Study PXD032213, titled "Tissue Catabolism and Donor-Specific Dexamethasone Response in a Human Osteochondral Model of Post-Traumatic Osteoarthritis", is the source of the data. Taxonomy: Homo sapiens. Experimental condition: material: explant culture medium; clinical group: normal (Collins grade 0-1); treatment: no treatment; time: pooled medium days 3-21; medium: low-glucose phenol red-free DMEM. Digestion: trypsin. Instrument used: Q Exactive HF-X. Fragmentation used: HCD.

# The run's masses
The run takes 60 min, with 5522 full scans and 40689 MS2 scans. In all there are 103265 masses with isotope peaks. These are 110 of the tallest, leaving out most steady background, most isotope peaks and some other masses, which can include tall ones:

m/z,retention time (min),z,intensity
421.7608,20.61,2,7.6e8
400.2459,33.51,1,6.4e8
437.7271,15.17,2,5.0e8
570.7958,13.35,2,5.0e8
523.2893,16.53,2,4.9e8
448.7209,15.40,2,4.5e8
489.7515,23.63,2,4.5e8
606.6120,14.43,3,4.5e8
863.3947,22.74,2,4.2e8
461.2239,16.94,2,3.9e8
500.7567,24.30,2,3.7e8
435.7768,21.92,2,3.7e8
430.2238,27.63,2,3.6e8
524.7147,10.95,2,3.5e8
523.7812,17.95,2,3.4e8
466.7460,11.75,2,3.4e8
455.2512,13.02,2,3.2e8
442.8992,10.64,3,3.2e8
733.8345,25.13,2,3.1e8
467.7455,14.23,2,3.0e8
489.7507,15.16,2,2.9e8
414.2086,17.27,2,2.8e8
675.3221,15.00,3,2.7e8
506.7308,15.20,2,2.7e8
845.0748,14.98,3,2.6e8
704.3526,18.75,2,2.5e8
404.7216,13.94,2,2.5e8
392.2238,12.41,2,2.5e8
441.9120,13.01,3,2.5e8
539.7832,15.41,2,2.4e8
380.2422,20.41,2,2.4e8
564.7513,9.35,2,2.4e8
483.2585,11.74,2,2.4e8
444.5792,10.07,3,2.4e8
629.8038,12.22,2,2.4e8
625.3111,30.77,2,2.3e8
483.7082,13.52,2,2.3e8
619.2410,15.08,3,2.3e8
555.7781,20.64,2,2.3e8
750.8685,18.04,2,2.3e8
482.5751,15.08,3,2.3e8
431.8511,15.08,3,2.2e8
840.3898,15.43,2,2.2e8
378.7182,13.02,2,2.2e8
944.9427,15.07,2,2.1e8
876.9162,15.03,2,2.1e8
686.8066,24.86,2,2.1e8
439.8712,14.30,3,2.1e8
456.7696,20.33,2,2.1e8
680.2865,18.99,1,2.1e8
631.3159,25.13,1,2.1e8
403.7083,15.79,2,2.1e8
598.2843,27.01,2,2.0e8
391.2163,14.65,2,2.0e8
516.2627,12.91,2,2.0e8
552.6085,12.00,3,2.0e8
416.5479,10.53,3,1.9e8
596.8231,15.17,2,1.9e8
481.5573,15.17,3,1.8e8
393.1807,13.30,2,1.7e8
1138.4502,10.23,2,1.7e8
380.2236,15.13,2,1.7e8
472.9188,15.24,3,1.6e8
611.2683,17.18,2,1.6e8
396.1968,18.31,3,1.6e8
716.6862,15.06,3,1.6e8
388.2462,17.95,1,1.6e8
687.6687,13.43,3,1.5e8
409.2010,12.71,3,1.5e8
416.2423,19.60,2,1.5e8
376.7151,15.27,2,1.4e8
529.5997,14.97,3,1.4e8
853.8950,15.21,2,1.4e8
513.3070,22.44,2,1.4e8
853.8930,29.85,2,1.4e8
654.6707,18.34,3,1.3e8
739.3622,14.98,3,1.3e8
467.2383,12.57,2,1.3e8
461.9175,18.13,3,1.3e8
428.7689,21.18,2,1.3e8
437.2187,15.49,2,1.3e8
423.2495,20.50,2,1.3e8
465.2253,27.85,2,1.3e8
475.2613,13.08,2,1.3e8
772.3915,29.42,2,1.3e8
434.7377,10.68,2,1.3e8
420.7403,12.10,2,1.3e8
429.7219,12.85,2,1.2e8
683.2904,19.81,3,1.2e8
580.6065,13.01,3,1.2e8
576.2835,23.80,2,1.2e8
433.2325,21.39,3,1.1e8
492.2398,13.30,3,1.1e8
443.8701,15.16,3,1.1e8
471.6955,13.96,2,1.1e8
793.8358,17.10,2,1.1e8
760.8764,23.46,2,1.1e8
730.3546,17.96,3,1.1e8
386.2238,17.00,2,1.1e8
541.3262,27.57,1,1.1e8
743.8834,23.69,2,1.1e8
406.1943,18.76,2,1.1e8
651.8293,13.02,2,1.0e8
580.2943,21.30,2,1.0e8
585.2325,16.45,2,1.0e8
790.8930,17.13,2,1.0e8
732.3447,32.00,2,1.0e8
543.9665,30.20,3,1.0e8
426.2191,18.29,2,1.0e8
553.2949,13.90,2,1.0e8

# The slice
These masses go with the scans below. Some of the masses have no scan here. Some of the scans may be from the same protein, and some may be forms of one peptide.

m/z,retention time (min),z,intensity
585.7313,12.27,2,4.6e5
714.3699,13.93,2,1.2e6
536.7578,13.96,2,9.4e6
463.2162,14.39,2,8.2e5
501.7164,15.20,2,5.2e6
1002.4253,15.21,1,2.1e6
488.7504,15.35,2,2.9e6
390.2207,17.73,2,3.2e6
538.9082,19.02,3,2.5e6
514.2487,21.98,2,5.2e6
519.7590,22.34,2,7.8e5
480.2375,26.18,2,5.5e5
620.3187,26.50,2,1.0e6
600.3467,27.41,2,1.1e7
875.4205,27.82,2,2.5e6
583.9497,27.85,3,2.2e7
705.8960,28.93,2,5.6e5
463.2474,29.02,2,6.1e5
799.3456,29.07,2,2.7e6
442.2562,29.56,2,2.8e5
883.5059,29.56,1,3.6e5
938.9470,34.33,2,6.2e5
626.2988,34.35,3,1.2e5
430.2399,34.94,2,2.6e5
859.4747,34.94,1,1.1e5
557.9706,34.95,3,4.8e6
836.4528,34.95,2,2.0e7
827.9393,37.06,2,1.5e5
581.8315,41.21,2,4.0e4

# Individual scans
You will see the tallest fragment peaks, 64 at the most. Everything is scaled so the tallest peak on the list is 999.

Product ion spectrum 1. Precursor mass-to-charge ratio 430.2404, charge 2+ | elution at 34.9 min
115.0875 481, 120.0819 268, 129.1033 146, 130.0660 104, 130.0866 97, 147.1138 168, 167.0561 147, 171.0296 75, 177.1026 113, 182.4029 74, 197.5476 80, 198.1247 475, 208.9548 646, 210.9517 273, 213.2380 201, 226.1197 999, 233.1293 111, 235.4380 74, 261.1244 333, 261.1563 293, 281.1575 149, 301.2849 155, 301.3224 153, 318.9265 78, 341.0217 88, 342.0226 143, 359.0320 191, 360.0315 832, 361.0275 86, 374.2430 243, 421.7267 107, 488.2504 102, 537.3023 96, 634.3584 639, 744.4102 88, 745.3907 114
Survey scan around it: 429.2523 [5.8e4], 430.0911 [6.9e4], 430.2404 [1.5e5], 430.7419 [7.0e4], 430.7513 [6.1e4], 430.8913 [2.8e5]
What each peak is: 147.1138 [y1]; 261.1563 [y2]; 374.2430 [y3]; 537.3023 [y4]; 634.3584 [y5]; 226.1197 [b2]; 129.1033 [y1-H2O]; 130.0866 [y1-NH3]; 745.3907 [y6-NH3]; 198.1247 [a2]; 421.7267 [precursor-NH3(2+)]; 488.2504 [PYLN internal]
Top hit: PQPYLNK
Probability correct: 0.99
From: Cartilage intermediate layer protein 1 (CILP, O75339)

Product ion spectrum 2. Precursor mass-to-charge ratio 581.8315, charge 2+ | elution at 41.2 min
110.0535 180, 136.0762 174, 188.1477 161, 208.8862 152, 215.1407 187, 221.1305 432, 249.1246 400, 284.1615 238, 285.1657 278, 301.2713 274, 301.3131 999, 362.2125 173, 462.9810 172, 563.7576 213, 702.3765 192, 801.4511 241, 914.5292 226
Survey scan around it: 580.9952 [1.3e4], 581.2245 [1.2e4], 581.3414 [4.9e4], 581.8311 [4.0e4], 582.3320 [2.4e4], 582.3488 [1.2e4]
What each peak is: 702.3765 [y6]; 801.4511 [y7]; 914.5292 [y8]; 249.1246 [b2]; 362.2125 [b3]; 221.1305 [a2]
Top hit: TFLVGN[+0.9840]LEIR
Probability correct: 0.65
Could also be: something else, probability 0.35
From: Cartilage intermediate layer protein 1 (CILP, O75339), if the peptide is right

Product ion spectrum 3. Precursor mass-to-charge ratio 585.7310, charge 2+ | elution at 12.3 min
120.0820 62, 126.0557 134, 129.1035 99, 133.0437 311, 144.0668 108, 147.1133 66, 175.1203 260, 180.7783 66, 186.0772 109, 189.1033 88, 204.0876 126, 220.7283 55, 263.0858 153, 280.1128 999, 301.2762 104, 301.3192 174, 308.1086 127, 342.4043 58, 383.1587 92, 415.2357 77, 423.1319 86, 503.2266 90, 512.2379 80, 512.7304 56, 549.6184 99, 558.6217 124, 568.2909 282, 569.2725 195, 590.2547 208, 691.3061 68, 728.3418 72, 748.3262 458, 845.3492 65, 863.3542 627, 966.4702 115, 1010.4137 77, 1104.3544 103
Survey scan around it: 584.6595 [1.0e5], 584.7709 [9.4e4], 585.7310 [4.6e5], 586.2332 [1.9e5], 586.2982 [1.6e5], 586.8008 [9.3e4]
What each peak is: 175.1203 [y1]; 503.2266 [y5]; 590.2547 [y6]; 691.3061 [y7]; 748.3262 [y8]; 863.3542 [y9]; 1010.4137 [y10]; 308.1086 [b2]; 423.1319 [b3]; 845.3492 [y9-H2O]; 133.0437 [a1]; 280.1128 [a2]; 120.0820 [imm. F]
Top hit: C[+57.0215]FDGTSDGS[-18.0106]SR
Probability correct: 0.30
Could also be: C[+57.0215]FDGTSDGSS[-18.0106]R, probability 0.30; C[+57.0215]FDGTSD[-18.0106]GSSR, probability 0.25; something else, probability 0.15
The fragments leave the site open.
From: Cartilage intermediate layer protein 1 (CILP, O75339)

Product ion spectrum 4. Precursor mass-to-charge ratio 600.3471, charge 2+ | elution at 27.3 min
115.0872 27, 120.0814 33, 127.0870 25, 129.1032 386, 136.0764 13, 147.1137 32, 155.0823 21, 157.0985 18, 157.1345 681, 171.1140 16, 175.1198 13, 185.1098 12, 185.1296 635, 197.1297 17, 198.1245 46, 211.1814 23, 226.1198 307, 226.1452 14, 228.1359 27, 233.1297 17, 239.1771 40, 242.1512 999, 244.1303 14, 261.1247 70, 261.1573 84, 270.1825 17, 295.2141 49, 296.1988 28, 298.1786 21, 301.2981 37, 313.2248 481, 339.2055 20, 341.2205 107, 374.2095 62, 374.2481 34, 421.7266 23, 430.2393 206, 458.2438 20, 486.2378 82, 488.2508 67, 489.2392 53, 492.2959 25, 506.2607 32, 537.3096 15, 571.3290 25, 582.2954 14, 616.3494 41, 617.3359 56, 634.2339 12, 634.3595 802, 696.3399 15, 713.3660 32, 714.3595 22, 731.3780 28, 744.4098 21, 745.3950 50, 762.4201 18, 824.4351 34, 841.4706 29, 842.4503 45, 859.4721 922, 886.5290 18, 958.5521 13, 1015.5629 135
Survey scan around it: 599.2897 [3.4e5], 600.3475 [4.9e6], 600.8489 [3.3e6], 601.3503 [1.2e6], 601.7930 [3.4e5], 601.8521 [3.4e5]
Relative to scan 1, the neutral mass is about 340.21 Da heavier. The peaks in common include that scan's y1, y2, y4 and y5.
What each peak is: 147.1137 [y1]; 261.1573 [y2]; 537.3096 [y4]; 634.3595 [y5]; 762.4201 [y6]; 859.4721 [y7]; 430.2393 [y7(2+)]; 1015.5629 [y9]; 185.1296 [b2]; 242.1512 [b3]; 341.2205 [b4]; 129.1032 [y1-H2O]; 244.1303 [y2-NH3]; 617.3359 [y5-NH3]; 745.3950 [y6-NH3]; 842.4503 [y7-NH3]; 421.7266 [y7-NH3(2+)]; 157.1345 [a2]; 313.2248 [a4]; 157.0985 [GV internal]; 171.1140 [IG internal]; 197.1297 [VP internal]; 198.1245 [PQ-CO internal]; 226.1198 [PQ internal]; 228.1359 [LN internal]; 233.1297 [PY-CO internal]; 261.1247 [PY internal]; 270.1825 [IGV internal]; 374.2095 [PYL internal]; 486.2378 [PQPY internal]; 488.2508 [PYLN internal]; 713.3660 [PQPYLN internal]; 136.0764 [imm. Y]
Top hit: AIGVPQPYLNK
Probability correct: 0.99
From: Cartilage intermediate layer protein 1 (CILP, O75339)

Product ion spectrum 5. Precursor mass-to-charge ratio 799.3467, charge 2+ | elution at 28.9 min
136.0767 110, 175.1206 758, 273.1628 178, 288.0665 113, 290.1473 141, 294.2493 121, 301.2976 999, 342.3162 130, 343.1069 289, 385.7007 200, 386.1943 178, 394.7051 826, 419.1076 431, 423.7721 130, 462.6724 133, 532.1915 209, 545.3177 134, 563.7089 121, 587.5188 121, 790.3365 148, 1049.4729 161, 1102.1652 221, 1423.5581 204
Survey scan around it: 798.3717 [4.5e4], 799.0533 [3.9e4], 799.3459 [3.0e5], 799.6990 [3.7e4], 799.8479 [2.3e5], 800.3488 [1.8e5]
What each peak is: 175.1206 [y1]; 290.1473 [y2]; 545.3177 [y4]; 394.7051 [y6(2+)]; 288.0665 [b3]; 419.1076 [b4]; 532.1915 [b5]; 1423.5581 [b12]; 385.7007 [y6-H2O(2+)]; 386.1943 [y6-NH3(2+)]; 1049.4729 [y8-NH3]; 790.3365 [precursor-H2O(2+)]; 136.0767 [imm. Y]
Top hit: C[+39.9949]SGMLYDQDRVDR
Probability correct: 0.70
Could also be: something else, probability 0.30
From: Cartilage intermediate layer protein 1 (CILP, O75339), if the peptide is right

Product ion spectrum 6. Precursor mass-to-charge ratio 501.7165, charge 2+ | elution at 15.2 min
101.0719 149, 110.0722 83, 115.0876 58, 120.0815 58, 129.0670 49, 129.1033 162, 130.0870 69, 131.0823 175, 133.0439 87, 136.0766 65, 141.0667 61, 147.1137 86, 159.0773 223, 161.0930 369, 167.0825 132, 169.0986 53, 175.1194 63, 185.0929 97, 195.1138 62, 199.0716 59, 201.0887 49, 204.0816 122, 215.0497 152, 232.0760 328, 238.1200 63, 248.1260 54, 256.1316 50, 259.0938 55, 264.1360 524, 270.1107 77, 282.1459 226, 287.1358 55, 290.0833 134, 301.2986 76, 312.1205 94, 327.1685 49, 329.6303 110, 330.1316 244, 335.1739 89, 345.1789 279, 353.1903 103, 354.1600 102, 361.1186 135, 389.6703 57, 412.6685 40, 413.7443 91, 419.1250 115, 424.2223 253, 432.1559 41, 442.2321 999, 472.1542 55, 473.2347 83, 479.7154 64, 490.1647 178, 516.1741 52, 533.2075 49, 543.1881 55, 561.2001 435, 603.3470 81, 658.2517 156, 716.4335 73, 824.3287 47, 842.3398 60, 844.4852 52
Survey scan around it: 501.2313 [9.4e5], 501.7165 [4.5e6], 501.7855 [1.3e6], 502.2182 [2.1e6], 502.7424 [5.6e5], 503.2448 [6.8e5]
What each peak is: 161.0930 [y2]; 248.1260 [y3]; 345.1789 [y4]; 442.2321 [y5]; 232.0760 [b2]; 361.1186 [b3]; 490.1647 [b4]; 561.2001 [b5]; 658.2517 [b6]; 842.3398 [b8]; 327.1685 [y4-H2O]; 424.2223 [y5-H2O]; 472.1542 [b4-H2O]; 543.1881 [b5-H2O]; 824.3287 [b8-H2O]; 204.0816 [a2]; 533.2075 [a5]; 131.0823 [SA-CO internal]; 141.0667 [SA-H2O internal]; 159.0773 [SA internal]; 167.0825 [PS-H2O internal]; 169.0986 [AP internal]; 185.0929 [PS internal]; 195.1138 [PP internal]; 201.0887 [EA internal]; 238.1200 [PSA-H2O internal]; 256.1316 [PSA internal]; 259.0938 [EE internal]; 264.1360 [PPS-H2O internal]; 282.1459 [PPS internal]; 290.0833 [C[+57.0215]E internal]; 312.1205 [EEA-H2O internal]; 330.1316 [EEA internal]; 419.1250 [C[+57.0215]EE internal]; 133.0439 [imm. C(cam)]
Top hit: AC[+57.0215]EEAPPSAA
Probability correct: 0.99
From: Cartilage intermediate layer protein 1 (CILP, O75339)

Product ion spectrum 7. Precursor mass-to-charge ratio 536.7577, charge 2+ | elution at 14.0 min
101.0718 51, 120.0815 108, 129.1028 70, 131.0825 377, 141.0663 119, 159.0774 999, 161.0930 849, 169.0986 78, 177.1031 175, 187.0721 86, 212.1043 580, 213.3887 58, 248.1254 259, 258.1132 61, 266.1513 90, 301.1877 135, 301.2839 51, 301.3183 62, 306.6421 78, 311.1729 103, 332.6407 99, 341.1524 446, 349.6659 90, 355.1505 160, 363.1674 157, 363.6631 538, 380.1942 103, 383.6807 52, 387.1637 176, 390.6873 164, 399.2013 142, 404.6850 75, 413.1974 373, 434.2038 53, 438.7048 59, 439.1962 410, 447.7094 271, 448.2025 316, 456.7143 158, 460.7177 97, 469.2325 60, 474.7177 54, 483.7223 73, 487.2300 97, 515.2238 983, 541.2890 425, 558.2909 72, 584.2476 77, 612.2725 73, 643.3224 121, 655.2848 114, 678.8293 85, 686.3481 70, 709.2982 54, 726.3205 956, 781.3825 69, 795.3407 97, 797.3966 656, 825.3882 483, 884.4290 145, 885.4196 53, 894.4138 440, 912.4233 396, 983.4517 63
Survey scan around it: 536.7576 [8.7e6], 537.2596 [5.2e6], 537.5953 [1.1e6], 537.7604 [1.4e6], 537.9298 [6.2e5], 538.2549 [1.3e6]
What each peak is: 161.0930 [y2]; 248.1254 [y3]; 558.2909 [y6]; 686.3481 [y7]; 387.1637 [b3]; 515.2238 [b4]; 612.2725 [b5]; 306.6421 [b5(2+)]; 726.3205 [b6]; 363.6631 [b6(2+)]; 825.3882 [b7]; 413.1974 [b7(2+)]; 912.4233 [b8]; 456.7143 [b8(2+)]; 983.4517 [b9]; 709.2982 [b6-NH3]; 355.1505 [b6-NH3(2+)]; 404.6850 [b7-NH3(2+)]; 894.4138 [b8-H2O]; 447.7094 [b8-H2O(2+)]; 448.2025 [b8-NH3(2+)]; 483.7223 [b9-NH3(2+)]; 487.2300 [a4]; 797.3966 [a7]; 884.4290 [a8]; 131.0825 [SA-CO internal]; 141.0663 [SA-H2O internal]; 159.0774 [SA internal]; 212.1043 [PN internal]; 311.1729 [PNV internal]; 101.0718 [imm. Q]
Top hit: DRDQPNVSAA
Probability correct: 0.99
From: Cartilage intermediate layer protein 1 (CILP, O75339)

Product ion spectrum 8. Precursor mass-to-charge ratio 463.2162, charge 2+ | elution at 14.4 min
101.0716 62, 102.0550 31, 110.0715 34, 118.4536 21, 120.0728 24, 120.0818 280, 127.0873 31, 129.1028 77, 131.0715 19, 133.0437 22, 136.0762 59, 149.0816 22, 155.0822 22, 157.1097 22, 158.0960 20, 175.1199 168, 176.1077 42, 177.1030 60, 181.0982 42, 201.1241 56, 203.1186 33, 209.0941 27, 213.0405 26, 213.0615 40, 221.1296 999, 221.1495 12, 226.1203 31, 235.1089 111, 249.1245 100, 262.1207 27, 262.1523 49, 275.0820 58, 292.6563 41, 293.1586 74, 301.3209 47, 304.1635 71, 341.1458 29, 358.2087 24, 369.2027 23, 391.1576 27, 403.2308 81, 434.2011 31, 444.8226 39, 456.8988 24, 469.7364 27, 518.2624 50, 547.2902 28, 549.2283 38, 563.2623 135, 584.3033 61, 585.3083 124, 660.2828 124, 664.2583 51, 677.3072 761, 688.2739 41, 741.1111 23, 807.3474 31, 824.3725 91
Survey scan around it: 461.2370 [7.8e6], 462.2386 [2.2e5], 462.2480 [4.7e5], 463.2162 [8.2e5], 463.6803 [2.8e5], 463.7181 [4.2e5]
What each peak is: 175.1199 [y1]; 304.1635 [y2]; 403.2308 [y3]; 563.2623 [y4]; 677.3072 [y5]; 824.3725 [y6]; 249.1245 [b2]; 157.1097 [y1-H2O]; 660.2828 [y5-NH3]; 807.3474 [y6-NH3]; 221.1296 [a2]; 262.1207 [FN internal]; 275.0820 [NC[+57.0215] internal]; 102.0550 [imm. E]; 120.0818 [imm. F]; 133.0437 [imm. C(cam)]
Top hit: TFNC[+57.0215]VER
Probability correct: 0.99
From: Cartilage intermediate layer protein 1 (CILP, O75339)

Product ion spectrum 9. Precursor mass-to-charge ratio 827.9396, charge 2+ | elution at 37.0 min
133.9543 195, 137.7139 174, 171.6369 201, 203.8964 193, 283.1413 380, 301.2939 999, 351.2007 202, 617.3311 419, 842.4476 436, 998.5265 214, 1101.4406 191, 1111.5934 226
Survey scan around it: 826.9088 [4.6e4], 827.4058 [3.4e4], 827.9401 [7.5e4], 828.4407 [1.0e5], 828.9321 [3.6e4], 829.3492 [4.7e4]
What each peak is: 617.3311 [y5]; 842.4476 [y7]; 998.5265 [y9]; 1111.5934 [y10]; 283.1413 [PNA internal]
Top hit: FNPNAIGVPQPYLN[-17.0265]K
Probability correct: 0.35
Could also be: something else, probability 0.65
From: Cartilage intermediate layer protein 1 (CILP, O75339), if the peptide is right

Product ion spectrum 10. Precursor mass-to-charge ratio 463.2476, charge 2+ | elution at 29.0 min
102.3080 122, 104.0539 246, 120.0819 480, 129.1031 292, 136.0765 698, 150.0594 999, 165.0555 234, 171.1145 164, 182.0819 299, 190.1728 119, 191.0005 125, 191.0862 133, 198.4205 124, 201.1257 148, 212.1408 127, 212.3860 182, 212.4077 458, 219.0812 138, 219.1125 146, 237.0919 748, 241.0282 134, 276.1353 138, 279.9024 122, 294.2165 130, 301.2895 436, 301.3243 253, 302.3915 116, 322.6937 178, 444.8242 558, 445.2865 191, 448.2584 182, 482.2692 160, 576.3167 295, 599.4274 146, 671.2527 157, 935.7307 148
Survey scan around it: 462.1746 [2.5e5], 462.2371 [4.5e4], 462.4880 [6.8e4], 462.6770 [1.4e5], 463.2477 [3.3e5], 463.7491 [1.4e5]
What each peak is: 150.0594 [y1]; 237.0919 [y2]; 448.2584 [b4]; 576.3167 [b5]; 219.0812 [y2-H2O]; 212.1408 [b2-H2O]; 104.0539 [imm. M]; 120.0819 [imm. F]
Top hit: KTAFQISM
Probability correct: 0.98
From: Cartilage intermediate layer protein 1 (CILP, O75339)

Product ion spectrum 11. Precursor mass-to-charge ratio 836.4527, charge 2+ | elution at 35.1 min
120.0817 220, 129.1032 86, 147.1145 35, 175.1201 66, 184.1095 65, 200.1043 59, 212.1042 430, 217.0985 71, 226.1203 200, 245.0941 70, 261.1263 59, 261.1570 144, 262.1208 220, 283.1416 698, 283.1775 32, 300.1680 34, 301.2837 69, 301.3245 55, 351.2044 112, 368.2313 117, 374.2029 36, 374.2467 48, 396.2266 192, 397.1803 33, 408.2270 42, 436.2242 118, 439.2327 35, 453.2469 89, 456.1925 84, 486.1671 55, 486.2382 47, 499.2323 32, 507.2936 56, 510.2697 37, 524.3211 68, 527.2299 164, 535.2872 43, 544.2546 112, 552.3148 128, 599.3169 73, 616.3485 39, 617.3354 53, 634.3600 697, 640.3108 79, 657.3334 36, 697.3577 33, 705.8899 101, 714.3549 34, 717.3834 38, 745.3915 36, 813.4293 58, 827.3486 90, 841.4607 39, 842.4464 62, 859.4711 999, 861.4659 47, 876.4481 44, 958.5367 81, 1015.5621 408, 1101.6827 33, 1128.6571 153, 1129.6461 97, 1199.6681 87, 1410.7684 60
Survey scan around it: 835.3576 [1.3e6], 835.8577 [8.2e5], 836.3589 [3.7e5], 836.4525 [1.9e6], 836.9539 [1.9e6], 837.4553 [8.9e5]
Relative to scan 4, the neutral mass is about 472.21 Da heavier. The peaks in common include that scan's y1, y2, y5, y7 and y9. Shifted by that mass: that scan's b2 to 657.3334 (b6 here), b3 to 714.3549 (b7 here), b4 to 813.4293 (b8 here).
What each peak is: 147.1145 [y1]; 261.1570 [y2]; 374.2467 [y3]; 634.3600 [y5]; 859.4711 [y7]; 958.5367 [y8]; 1015.5621 [y9]; 1128.6571 [y10]; 1199.6681 [y11]; 1410.7684 [y13]; 705.8899 [y13(2+)]; 262.1208 [b2]; 544.2546 [b5]; 657.3334 [b6]; 714.3549 [b7]; 813.4293 [b8]; 129.1032 [y1-H2O]; 617.3354 [y5-NH3]; 745.3915 [y6-NH3]; 842.4464 [y7-NH3]; 245.0941 [b2-NH3]; 456.1925 [b4-NH3]; 527.2299 [b5-NH3]; 640.3108 [b6-NH3]; 184.1095 [NP-CO internal]; 212.1042 [NP internal]; 226.1203 [PQ internal]; 261.1263 [PY internal]; 283.1416 [PNA internal]; 396.2266 [PNAI internal]; 453.2469 [PNAIG internal]; 486.2382 [PQPY internal]; 552.3148 [PNAIGV internal]; 120.0817 [imm. F]
Top hit: FNPNAIGVPQPYLNK
Probability correct: 0.99
From: Cartilage intermediate layer protein 1 (CILP, O75339)

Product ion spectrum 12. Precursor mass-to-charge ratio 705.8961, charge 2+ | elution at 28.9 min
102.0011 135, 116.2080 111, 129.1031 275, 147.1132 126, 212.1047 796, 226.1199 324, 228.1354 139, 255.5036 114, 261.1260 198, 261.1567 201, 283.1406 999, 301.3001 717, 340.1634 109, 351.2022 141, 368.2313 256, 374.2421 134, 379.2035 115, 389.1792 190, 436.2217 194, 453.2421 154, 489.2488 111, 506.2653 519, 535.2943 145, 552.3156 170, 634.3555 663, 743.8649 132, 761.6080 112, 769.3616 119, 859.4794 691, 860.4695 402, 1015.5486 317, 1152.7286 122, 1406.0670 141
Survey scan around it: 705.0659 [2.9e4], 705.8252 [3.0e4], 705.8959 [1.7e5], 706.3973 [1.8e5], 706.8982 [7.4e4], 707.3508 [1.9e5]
Relative to scan 4, this peptide measures about 211.10 Da heavier. The peaks in common include that scan's y1, y2, y5, y7 and y9. Shifted by that mass: scan 4's b3 to 453.2421 (b5 here), b4 to 552.3156 (b6 here).
What each peak is: 147.1132 [y1]; 261.1567 [y2]; 374.2421 [y3]; 634.3555 [y5]; 859.4794 [y7]; 1015.5486 [y9]; 212.1047 [b2]; 283.1406 [b3]; 453.2421 [b5]; 552.3156 [b6]; 129.1031 [y1-H2O]; 379.2035 [b4-NH3]; 436.2217 [b5-NH3]; 535.2943 [b6-NH3]; 226.1199 [PQ internal]; 228.1354 [LN internal]; 261.1260 [PY internal]
Top hit: PNAIGVPQPYLNK
Probability correct: 0.99
From: Cartilage intermediate layer protein 1 (CILP, O75339)

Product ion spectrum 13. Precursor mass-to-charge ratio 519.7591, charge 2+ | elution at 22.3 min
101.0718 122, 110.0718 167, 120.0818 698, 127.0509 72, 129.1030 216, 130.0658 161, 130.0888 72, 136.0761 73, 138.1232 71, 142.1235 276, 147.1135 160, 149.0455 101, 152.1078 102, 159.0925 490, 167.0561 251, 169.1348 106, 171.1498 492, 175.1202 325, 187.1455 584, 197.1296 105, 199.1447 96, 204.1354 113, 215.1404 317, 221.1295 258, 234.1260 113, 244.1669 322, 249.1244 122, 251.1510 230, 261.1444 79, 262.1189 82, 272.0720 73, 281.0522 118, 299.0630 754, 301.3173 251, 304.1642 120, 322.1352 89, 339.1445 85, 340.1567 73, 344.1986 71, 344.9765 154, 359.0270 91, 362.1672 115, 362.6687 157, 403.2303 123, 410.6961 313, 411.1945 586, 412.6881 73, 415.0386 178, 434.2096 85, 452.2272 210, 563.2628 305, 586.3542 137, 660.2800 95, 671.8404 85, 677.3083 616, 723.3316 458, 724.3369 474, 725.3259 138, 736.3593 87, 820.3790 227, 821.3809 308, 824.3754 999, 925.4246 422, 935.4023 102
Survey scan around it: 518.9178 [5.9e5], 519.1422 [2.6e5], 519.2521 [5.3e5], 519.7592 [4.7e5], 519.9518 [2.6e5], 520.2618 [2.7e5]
Relative to scan 8, this peptide measures about 113.09 Da heavier. Shared peaks include scan 8's y1, y2, y3, y4, y5 and y6.
What each peak is: 175.1202 [y1]; 304.1642 [y2]; 403.2303 [y3]; 563.2628 [y4]; 677.3083 [y5]; 824.3754 [y6]; 412.6881 [y6(2+)]; 925.4246 [y7]; 215.1404 [b2]; 660.2800 [y5-NH3]; 197.1296 [b2-H2O]; 344.1986 [b3-H2O]; 187.1455 [a2]; 120.0818 [imm. F]
Top hit: LTFNC[+57.0215]VER
Probability correct: 0.99
From: Cartilage intermediate layer protein 1 (CILP, O75339)

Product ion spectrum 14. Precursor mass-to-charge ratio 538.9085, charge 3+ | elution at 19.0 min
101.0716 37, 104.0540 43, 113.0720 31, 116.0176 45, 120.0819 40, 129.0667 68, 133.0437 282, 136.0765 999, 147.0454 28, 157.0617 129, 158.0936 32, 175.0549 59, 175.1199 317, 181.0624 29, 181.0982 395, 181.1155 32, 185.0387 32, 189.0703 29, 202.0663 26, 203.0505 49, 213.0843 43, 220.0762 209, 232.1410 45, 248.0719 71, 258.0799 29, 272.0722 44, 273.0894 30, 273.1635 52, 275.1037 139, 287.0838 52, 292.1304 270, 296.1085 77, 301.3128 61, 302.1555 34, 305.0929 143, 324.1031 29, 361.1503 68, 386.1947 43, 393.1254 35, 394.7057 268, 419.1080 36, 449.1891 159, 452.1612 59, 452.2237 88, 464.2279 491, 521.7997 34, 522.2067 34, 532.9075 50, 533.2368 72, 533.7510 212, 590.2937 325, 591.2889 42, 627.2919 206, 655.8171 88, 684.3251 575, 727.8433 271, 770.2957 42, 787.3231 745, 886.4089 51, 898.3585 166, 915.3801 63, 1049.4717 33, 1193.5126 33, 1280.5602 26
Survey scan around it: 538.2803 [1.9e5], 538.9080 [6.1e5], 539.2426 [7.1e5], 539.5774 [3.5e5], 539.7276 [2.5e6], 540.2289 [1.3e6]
What each peak is: 175.1199 [y1]; 273.1635 [y4(2+)]; 394.7057 [y6(2+)]; 452.2237 [y7(2+)]; 533.7510 [y8(2+)]; 590.2937 [y9(2+)]; 655.8171 [y10(2+)]; 684.3251 [y11(2+)]; 727.8433 [y12(2+)]; 248.0719 [b2]; 305.0929 [b3]; 158.0936 [y1-NH3]; 386.1947 [y6-NH3(2+)]; 886.4089 [y7-NH3]; 1049.4717 [y8-NH3]; 287.0838 [b3-H2O]; 133.0437 [a1]; 220.0762 [a2]; 532.9075 [precursor-H2O(3+)]; 533.2368 [precursor-NH3(3+)]; 189.0703 [GM internal]; 302.1555 [GML internal]; 101.0716 [imm. Q]; 104.0540 [imm. M]; 136.0765 [imm. Y]
Top hit: C[+57.0215]SGMLYDQDRVDR
Probability correct: 0.99
From: Cartilage intermediate layer protein 1 (CILP, O75339)

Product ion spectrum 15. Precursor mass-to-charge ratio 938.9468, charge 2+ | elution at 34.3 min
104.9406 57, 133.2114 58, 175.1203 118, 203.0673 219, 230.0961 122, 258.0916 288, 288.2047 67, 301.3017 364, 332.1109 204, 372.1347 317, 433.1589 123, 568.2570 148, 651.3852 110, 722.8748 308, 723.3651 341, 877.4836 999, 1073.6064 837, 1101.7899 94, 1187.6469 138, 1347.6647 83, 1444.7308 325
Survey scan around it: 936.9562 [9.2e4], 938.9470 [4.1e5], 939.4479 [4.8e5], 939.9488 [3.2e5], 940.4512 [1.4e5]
What each peak is: 175.1203 [y1]; 288.2047 [y2]; 651.3852 [y5]; 877.4836 [y7]; 1073.6064 [y9]; 1187.6469 [y10]; 1444.7308 [y12]; 722.8748 [y12(2+)]; 203.0673 [b2]; 332.1109 [b3]; 433.1589 [b4]; 230.0961 [PC[+57.0215]-CO internal]; 258.0916 [PC[+57.0215] internal]; 372.1347 [PC[+57.0215]N internal]; 568.2570 [PC[+57.0215]NPV internal]
Top hit: SDETPC[+57.0215]NPVPESYLIR
Probability correct: 0.99
From: Cartilage intermediate layer protein 1 (CILP, O75339)

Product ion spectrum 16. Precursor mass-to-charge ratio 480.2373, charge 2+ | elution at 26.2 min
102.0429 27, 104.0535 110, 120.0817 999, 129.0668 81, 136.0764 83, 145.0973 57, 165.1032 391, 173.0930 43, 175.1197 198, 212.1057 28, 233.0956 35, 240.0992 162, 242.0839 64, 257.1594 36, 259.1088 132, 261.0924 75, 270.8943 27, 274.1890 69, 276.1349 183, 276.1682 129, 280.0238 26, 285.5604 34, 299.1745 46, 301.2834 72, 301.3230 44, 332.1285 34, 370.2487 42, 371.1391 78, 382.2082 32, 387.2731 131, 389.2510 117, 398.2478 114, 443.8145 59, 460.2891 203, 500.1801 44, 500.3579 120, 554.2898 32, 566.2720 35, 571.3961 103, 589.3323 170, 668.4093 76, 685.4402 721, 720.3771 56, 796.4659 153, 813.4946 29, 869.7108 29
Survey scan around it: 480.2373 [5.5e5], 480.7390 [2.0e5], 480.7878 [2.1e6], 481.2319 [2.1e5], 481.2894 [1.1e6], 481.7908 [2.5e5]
What each peak is: 175.1197 [y1]; 276.1682 [y2]; 389.2510 [y3]; 460.2891 [y4]; 589.3323 [y5]; 720.3771 [y6]; 240.0992 [b2]; 371.1391 [b3]; 500.1801 [b4]; 212.1057 [a2]; 332.1285 [MEA internal]; 104.0535 [imm. M]
Top hit: [-17.0265]-QQMEALTR
Probability correct: 0.99
From: C-type lectin domain family 11 member A (CLEC11A, Q9Y240)
Probably co-isolated: FQNALLVR (2+), giving 274.1890 [y2]; 276.1349 [b2]; 387.2731 [y3]; 500.3579 [y4]; 571.3961 [y5]; 685.4402 [y6]; 813.4946 [y7]

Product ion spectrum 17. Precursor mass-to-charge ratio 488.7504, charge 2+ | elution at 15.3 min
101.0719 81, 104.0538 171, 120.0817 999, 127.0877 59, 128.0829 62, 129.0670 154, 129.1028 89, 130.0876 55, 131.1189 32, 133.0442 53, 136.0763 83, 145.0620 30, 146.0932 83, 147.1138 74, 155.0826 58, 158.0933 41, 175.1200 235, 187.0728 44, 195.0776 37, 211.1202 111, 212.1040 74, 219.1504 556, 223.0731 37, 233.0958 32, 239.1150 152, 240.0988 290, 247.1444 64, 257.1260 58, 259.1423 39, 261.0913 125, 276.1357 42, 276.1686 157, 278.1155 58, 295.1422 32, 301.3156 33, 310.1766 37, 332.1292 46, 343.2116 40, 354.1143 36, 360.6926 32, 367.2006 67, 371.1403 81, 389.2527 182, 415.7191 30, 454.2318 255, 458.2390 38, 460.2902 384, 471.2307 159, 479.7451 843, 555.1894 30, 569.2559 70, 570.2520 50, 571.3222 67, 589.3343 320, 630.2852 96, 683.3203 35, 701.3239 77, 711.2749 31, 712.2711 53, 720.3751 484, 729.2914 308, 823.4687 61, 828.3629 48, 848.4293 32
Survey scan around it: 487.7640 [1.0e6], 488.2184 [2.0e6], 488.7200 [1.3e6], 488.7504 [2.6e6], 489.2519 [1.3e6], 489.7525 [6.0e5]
Compared with scan 16, the neutral mass is about 17.03 Da heavier. The peaks in common include that scan's y1, y2, y3, y4, y5 and y6. Moved by the same mass: that scan's b2 to 257.1260.
What each peak is: 175.1200 [y1]; 276.1686 [y2]; 389.2527 [y3]; 460.2902 [y4]; 589.3343 [y5]; 720.3751 [y6]; 360.6926 [y6(2+)]; 848.4293 [y7]; 257.1260 [b2]; 158.0933 [y1-NH3]; 259.1423 [y2-NH3]; 571.3222 [y5-H2O]; 415.7191 [y7-H2O(2+)]; 239.1150 [b2-H2O]; 240.0988 [b2-NH3]; 371.1403 [b3-NH3]; 683.3203 [b6-H2O]; 101.0719 [a1]; 479.7451 [precursor-H2O(2+)]; 233.0958 [ME-CO internal]; 261.0913 [ME internal]; 332.1292 [MEA internal]; 104.0538 [imm. M]
Top hit: QQMEALTR
Probability correct: 0.99
From: C-type lectin domain family 11 member A (CLEC11A, Q9Y240)

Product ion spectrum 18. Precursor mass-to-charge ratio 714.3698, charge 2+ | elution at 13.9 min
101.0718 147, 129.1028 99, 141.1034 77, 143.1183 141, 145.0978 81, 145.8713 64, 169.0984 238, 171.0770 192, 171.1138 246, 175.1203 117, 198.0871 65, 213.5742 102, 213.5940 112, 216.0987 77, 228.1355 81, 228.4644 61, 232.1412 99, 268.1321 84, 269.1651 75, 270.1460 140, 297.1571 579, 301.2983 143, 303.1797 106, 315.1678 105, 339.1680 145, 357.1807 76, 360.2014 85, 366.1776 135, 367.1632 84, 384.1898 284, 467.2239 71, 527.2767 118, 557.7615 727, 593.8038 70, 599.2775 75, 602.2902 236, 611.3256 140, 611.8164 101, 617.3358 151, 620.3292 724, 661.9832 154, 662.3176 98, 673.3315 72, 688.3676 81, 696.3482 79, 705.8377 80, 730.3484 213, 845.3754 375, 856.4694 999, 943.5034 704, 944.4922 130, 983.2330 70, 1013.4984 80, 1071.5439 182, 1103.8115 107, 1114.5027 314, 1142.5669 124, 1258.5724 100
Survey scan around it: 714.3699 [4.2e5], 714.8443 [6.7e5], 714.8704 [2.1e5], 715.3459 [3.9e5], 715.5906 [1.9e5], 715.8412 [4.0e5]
What each peak is: 175.1203 [y1]; 232.1412 [y2]; 360.2014 [y3]; 617.3358 [y6]; 688.3676 [y7]; 856.4694 [y9]; 943.5034 [y10]; 1071.5439 [y11]; 620.3292 [y13(2+)]; 357.1807 [b4]; 527.2767 [y11-H2O(2+)]; 611.3256 [y13-H2O(2+)]; 611.8164 [y13-NH3(2+)]; 171.0770 [b2-H2O]; 268.1321 [b3-H2O]; 339.1680 [b4-H2O]; 467.2239 [b5-H2O]; 270.1460 [TPA internal]; 297.1571 [PAQ internal]; 384.1898 [PAQS internal]; 101.0718 [imm. Q]
Top hit: STPAQSPAAGTVQGR
Probability correct: 0.99
From: Cartilage intermediate layer protein 1 (CILP, O75339)

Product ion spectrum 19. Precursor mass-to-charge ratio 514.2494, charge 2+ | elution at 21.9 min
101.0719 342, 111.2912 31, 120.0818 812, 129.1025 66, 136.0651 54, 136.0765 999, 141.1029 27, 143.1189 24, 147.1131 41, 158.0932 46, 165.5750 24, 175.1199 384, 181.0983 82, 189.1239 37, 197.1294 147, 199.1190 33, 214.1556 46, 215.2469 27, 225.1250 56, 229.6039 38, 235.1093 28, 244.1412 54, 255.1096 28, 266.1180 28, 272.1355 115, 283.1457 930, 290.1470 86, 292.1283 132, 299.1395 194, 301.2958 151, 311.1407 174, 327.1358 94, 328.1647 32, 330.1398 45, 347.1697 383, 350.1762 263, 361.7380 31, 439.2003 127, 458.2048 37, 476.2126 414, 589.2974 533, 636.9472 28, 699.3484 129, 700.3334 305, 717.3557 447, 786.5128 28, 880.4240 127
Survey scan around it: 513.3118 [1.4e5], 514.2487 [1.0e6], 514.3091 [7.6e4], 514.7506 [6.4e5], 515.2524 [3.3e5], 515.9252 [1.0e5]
What each peak is: 175.1199 [y1]; 290.1470 [y2]; 347.1697 [y3]; 476.2126 [y4]; 589.2974 [y5]; 717.3557 [y6]; 880.4240 [y7]; 311.1407 [b2]; 439.2003 [b3]; 158.0932 [y1-NH3]; 272.1355 [y2-H2O]; 330.1398 [y3-NH3]; 458.2048 [y4-H2O]; 229.6039 [y4-H2O(2+)]; 699.3484 [y6-H2O]; 700.3334 [y6-NH3]; 350.1762 [y6-H2O(2+)]; 283.1457 [a2]; 292.1283 [YQ internal]; 101.0719 [imm. Q]; 120.0818 [imm. F]; 136.0765 [imm. Y]
Top hit: FYQIEGDR
Probability correct: 0.99
From: Cartilage intermediate layer protein 1 (CILP, O75339)

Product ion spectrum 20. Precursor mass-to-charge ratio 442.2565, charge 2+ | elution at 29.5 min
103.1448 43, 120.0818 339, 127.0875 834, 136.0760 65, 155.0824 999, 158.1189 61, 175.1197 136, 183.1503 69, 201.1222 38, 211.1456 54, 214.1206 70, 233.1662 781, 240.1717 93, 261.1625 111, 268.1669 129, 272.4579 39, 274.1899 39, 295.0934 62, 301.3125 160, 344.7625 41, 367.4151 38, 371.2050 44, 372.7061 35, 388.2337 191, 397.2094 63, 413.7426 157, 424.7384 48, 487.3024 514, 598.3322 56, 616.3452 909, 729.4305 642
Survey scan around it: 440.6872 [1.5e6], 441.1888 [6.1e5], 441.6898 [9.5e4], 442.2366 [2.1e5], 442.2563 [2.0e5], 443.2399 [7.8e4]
What each peak is: 175.1197 [y1]; 274.1899 [y2]; 388.2337 [y3]; 487.3024 [y4]; 616.3452 [y5]; 729.4305 [y6]; 413.7426 [y7(2+)]; 155.0824 [b2]; 268.1669 [b3]; 397.2094 [b4]; 371.2050 [y3-NH3]; 598.3322 [y5-H2O]; 127.0875 [a2]; 240.1717 [a3]; 183.1503 [PL-CO internal]; 211.1456 [PL internal]; 214.1206 [VN internal]
Top hit: GPLEVNVR
Probability correct: 0.99
From: Cartilage intermediate layer protein 1 (CILP, O75339)

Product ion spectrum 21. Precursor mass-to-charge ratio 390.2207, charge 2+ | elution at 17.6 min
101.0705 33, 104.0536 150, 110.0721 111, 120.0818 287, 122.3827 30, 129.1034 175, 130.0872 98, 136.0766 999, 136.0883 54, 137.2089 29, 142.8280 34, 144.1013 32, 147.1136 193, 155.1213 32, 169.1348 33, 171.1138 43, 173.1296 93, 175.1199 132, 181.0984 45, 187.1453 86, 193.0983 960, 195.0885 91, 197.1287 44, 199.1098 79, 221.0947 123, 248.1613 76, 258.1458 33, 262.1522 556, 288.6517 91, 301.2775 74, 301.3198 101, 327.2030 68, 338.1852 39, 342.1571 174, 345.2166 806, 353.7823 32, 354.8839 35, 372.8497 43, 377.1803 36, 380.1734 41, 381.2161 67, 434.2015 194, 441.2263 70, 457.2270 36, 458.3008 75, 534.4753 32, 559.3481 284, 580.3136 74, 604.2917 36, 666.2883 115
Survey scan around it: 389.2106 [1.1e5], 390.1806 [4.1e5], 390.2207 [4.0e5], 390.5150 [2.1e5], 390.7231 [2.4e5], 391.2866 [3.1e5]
What each peak is: 147.1136 [y1]; 248.1613 [y2]; 345.2166 [y3]; 458.3008 [y4]; 559.3481 [y5]; 221.0947 [b2]; 129.1034 [y1-H2O]; 130.0872 [y1-NH3]; 327.2030 [y3-H2O]; 193.0983 [a2]; 381.2161 [precursor-H2O(2+)]; 171.1138 [PT-CO internal]; 181.0984 [PT-H2O internal]; 199.1098 [PT internal]; 136.0766 [imm. Y]
Top hit: GYTLPTK
Probability correct: 0.99
From: Cartilage intermediate layer protein 1 (CILP, O75339)

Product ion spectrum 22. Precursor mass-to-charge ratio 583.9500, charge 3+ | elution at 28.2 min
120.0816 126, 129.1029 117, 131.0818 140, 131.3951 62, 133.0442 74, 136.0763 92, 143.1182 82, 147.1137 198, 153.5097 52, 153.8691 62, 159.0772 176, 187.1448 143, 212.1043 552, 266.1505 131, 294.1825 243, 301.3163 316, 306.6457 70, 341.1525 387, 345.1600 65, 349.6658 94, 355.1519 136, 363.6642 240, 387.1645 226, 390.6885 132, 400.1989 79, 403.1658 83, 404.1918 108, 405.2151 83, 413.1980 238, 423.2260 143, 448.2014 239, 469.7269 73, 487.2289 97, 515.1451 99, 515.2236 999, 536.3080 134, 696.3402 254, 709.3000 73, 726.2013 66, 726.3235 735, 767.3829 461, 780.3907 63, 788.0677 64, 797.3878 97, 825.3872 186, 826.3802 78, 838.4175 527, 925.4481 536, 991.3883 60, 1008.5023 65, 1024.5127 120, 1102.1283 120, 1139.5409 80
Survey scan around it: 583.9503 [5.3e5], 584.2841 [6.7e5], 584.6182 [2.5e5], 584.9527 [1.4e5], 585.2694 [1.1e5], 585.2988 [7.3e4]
Compared with scan 7, this peptide measures about 677.33 Da heavier. Recurring here: that scan's b3, b4, b5(2+), b6, b6(2+), b7 and b7(2+). Shifted by that mass: that scan's y2 to 838.4175 (y7 here), y3 to 925.4481 (y8 here).
What each peak is: 147.1137 [y1]; 294.1825 [y2]; 423.2260 [y3]; 536.3080 [y4]; 696.3402 [y5]; 767.3829 [y6]; 838.4175 [y7]; 925.4481 [y8]; 1024.5127 [y9]; 387.1645 [b3]; 515.2236 [b4]; 306.6457 [b5(2+)]; 726.3235 [b6]; 363.6642 [b6(2+)]; 825.3872 [b7]; 413.1980 [b7(2+)]; 129.1029 [y1-H2O]; 405.2151 [y3-H2O]; 709.3000 [b6-NH3]; 355.1519 [b6-NH3(2+)]; 404.1918 [b7-H2O(2+)]; 448.2014 [b8-NH3(2+)]; 487.2289 [a4]; 131.0818 [SA-CO internal]; 159.0772 [SA internal]; 212.1043 [PN internal]; 345.1600 [AC[+57.0215]L internal]; 400.1989 [RDQ internal]; 403.1658 [C[+57.0215]LE internal]; 120.0816 [imm. F]; 133.0442 [imm. C(cam)]
Top hit: DRDQPNVSAAC[+57.0215]LEFK
Probability correct: 0.99
From: Cartilage intermediate layer protein 1 (CILP, O75339)

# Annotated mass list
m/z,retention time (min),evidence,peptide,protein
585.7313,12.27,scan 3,C[+57.0215]FDGTSDGS[-18.0106]SR (site uncertain),CILP
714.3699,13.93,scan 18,STPAQSPAAGTVQGR,CILP
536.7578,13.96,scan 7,DRDQPNVSAA,CILP
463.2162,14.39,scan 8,TFNC[+57.0215]VER,CILP
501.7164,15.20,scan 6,AC[+57.0215]EEAPPSAA,CILP
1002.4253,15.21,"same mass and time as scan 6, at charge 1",AC[+57.0215]EEAPPSAA,CILP
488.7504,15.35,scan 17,QQMEALTR,CLEC11A
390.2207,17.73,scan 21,GYTLPTK,CILP
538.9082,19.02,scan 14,C[+57.0215]SGMLYDQDRVDR,CILP
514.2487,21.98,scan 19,FYQIEGDR,CILP
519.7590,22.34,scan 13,LTFNC[+57.0215]VER,CILP
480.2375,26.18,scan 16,[-17.0265]-QQMEALTR,CLEC11A
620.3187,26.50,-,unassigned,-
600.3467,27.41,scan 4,AIGVPQPYLNK,CILP
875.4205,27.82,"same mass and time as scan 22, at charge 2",DRDQPNVSAAC[+57.0215]LEFK,CILP
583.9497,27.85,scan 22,DRDQPNVSAAC[+57.0215]LEFK,CILP
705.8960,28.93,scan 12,PNAIGVPQPYLNK,CILP
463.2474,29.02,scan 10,KTAFQISM,CILP
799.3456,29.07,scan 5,C[+39.9949]SGMLYDQDRVDR (uncertain),"CILP, if the peptide is right"
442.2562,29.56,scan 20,GPLEVNVR,CILP
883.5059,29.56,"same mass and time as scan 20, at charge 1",GPLEVNVR,CILP
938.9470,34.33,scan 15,SDETPC[+57.0215]NPVPESYLIR,CILP
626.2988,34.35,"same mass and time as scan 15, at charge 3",SDETPC[+57.0215]NPVPESYLIR,CILP
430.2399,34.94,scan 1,PQPYLNK,CILP
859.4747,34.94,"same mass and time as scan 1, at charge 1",PQPYLNK,CILP
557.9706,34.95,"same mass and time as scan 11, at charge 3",FNPNAIGVPQPYLNK,CILP
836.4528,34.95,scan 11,FNPNAIGVPQPYLNK,CILP
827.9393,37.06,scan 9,FNPNAIGVPQPYLN[-17.0265]K (only a guess),"CILP, if the peptide is right"
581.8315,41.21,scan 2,TFLVGN[+0.9840]LEIR (uncertain),"CILP, if the peptide is right"

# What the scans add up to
- Scans 1, 3, 4, 6, 7, 8, 10, 11, 12, 13, 14, 15, 18, 19, 20, 21 and 22: 17 peptides of Cartilage intermediate layer protein 1 (CILP, O75339). These scans cover residues 397-412, 469-475, 842-856, 871-878, 901-910, 914-921, 962-969, 995-1022, 1095-1105, 1115-1122 and 1135-1149 of its 1184 residues. Scans 2, 5 and 9 may belong here too.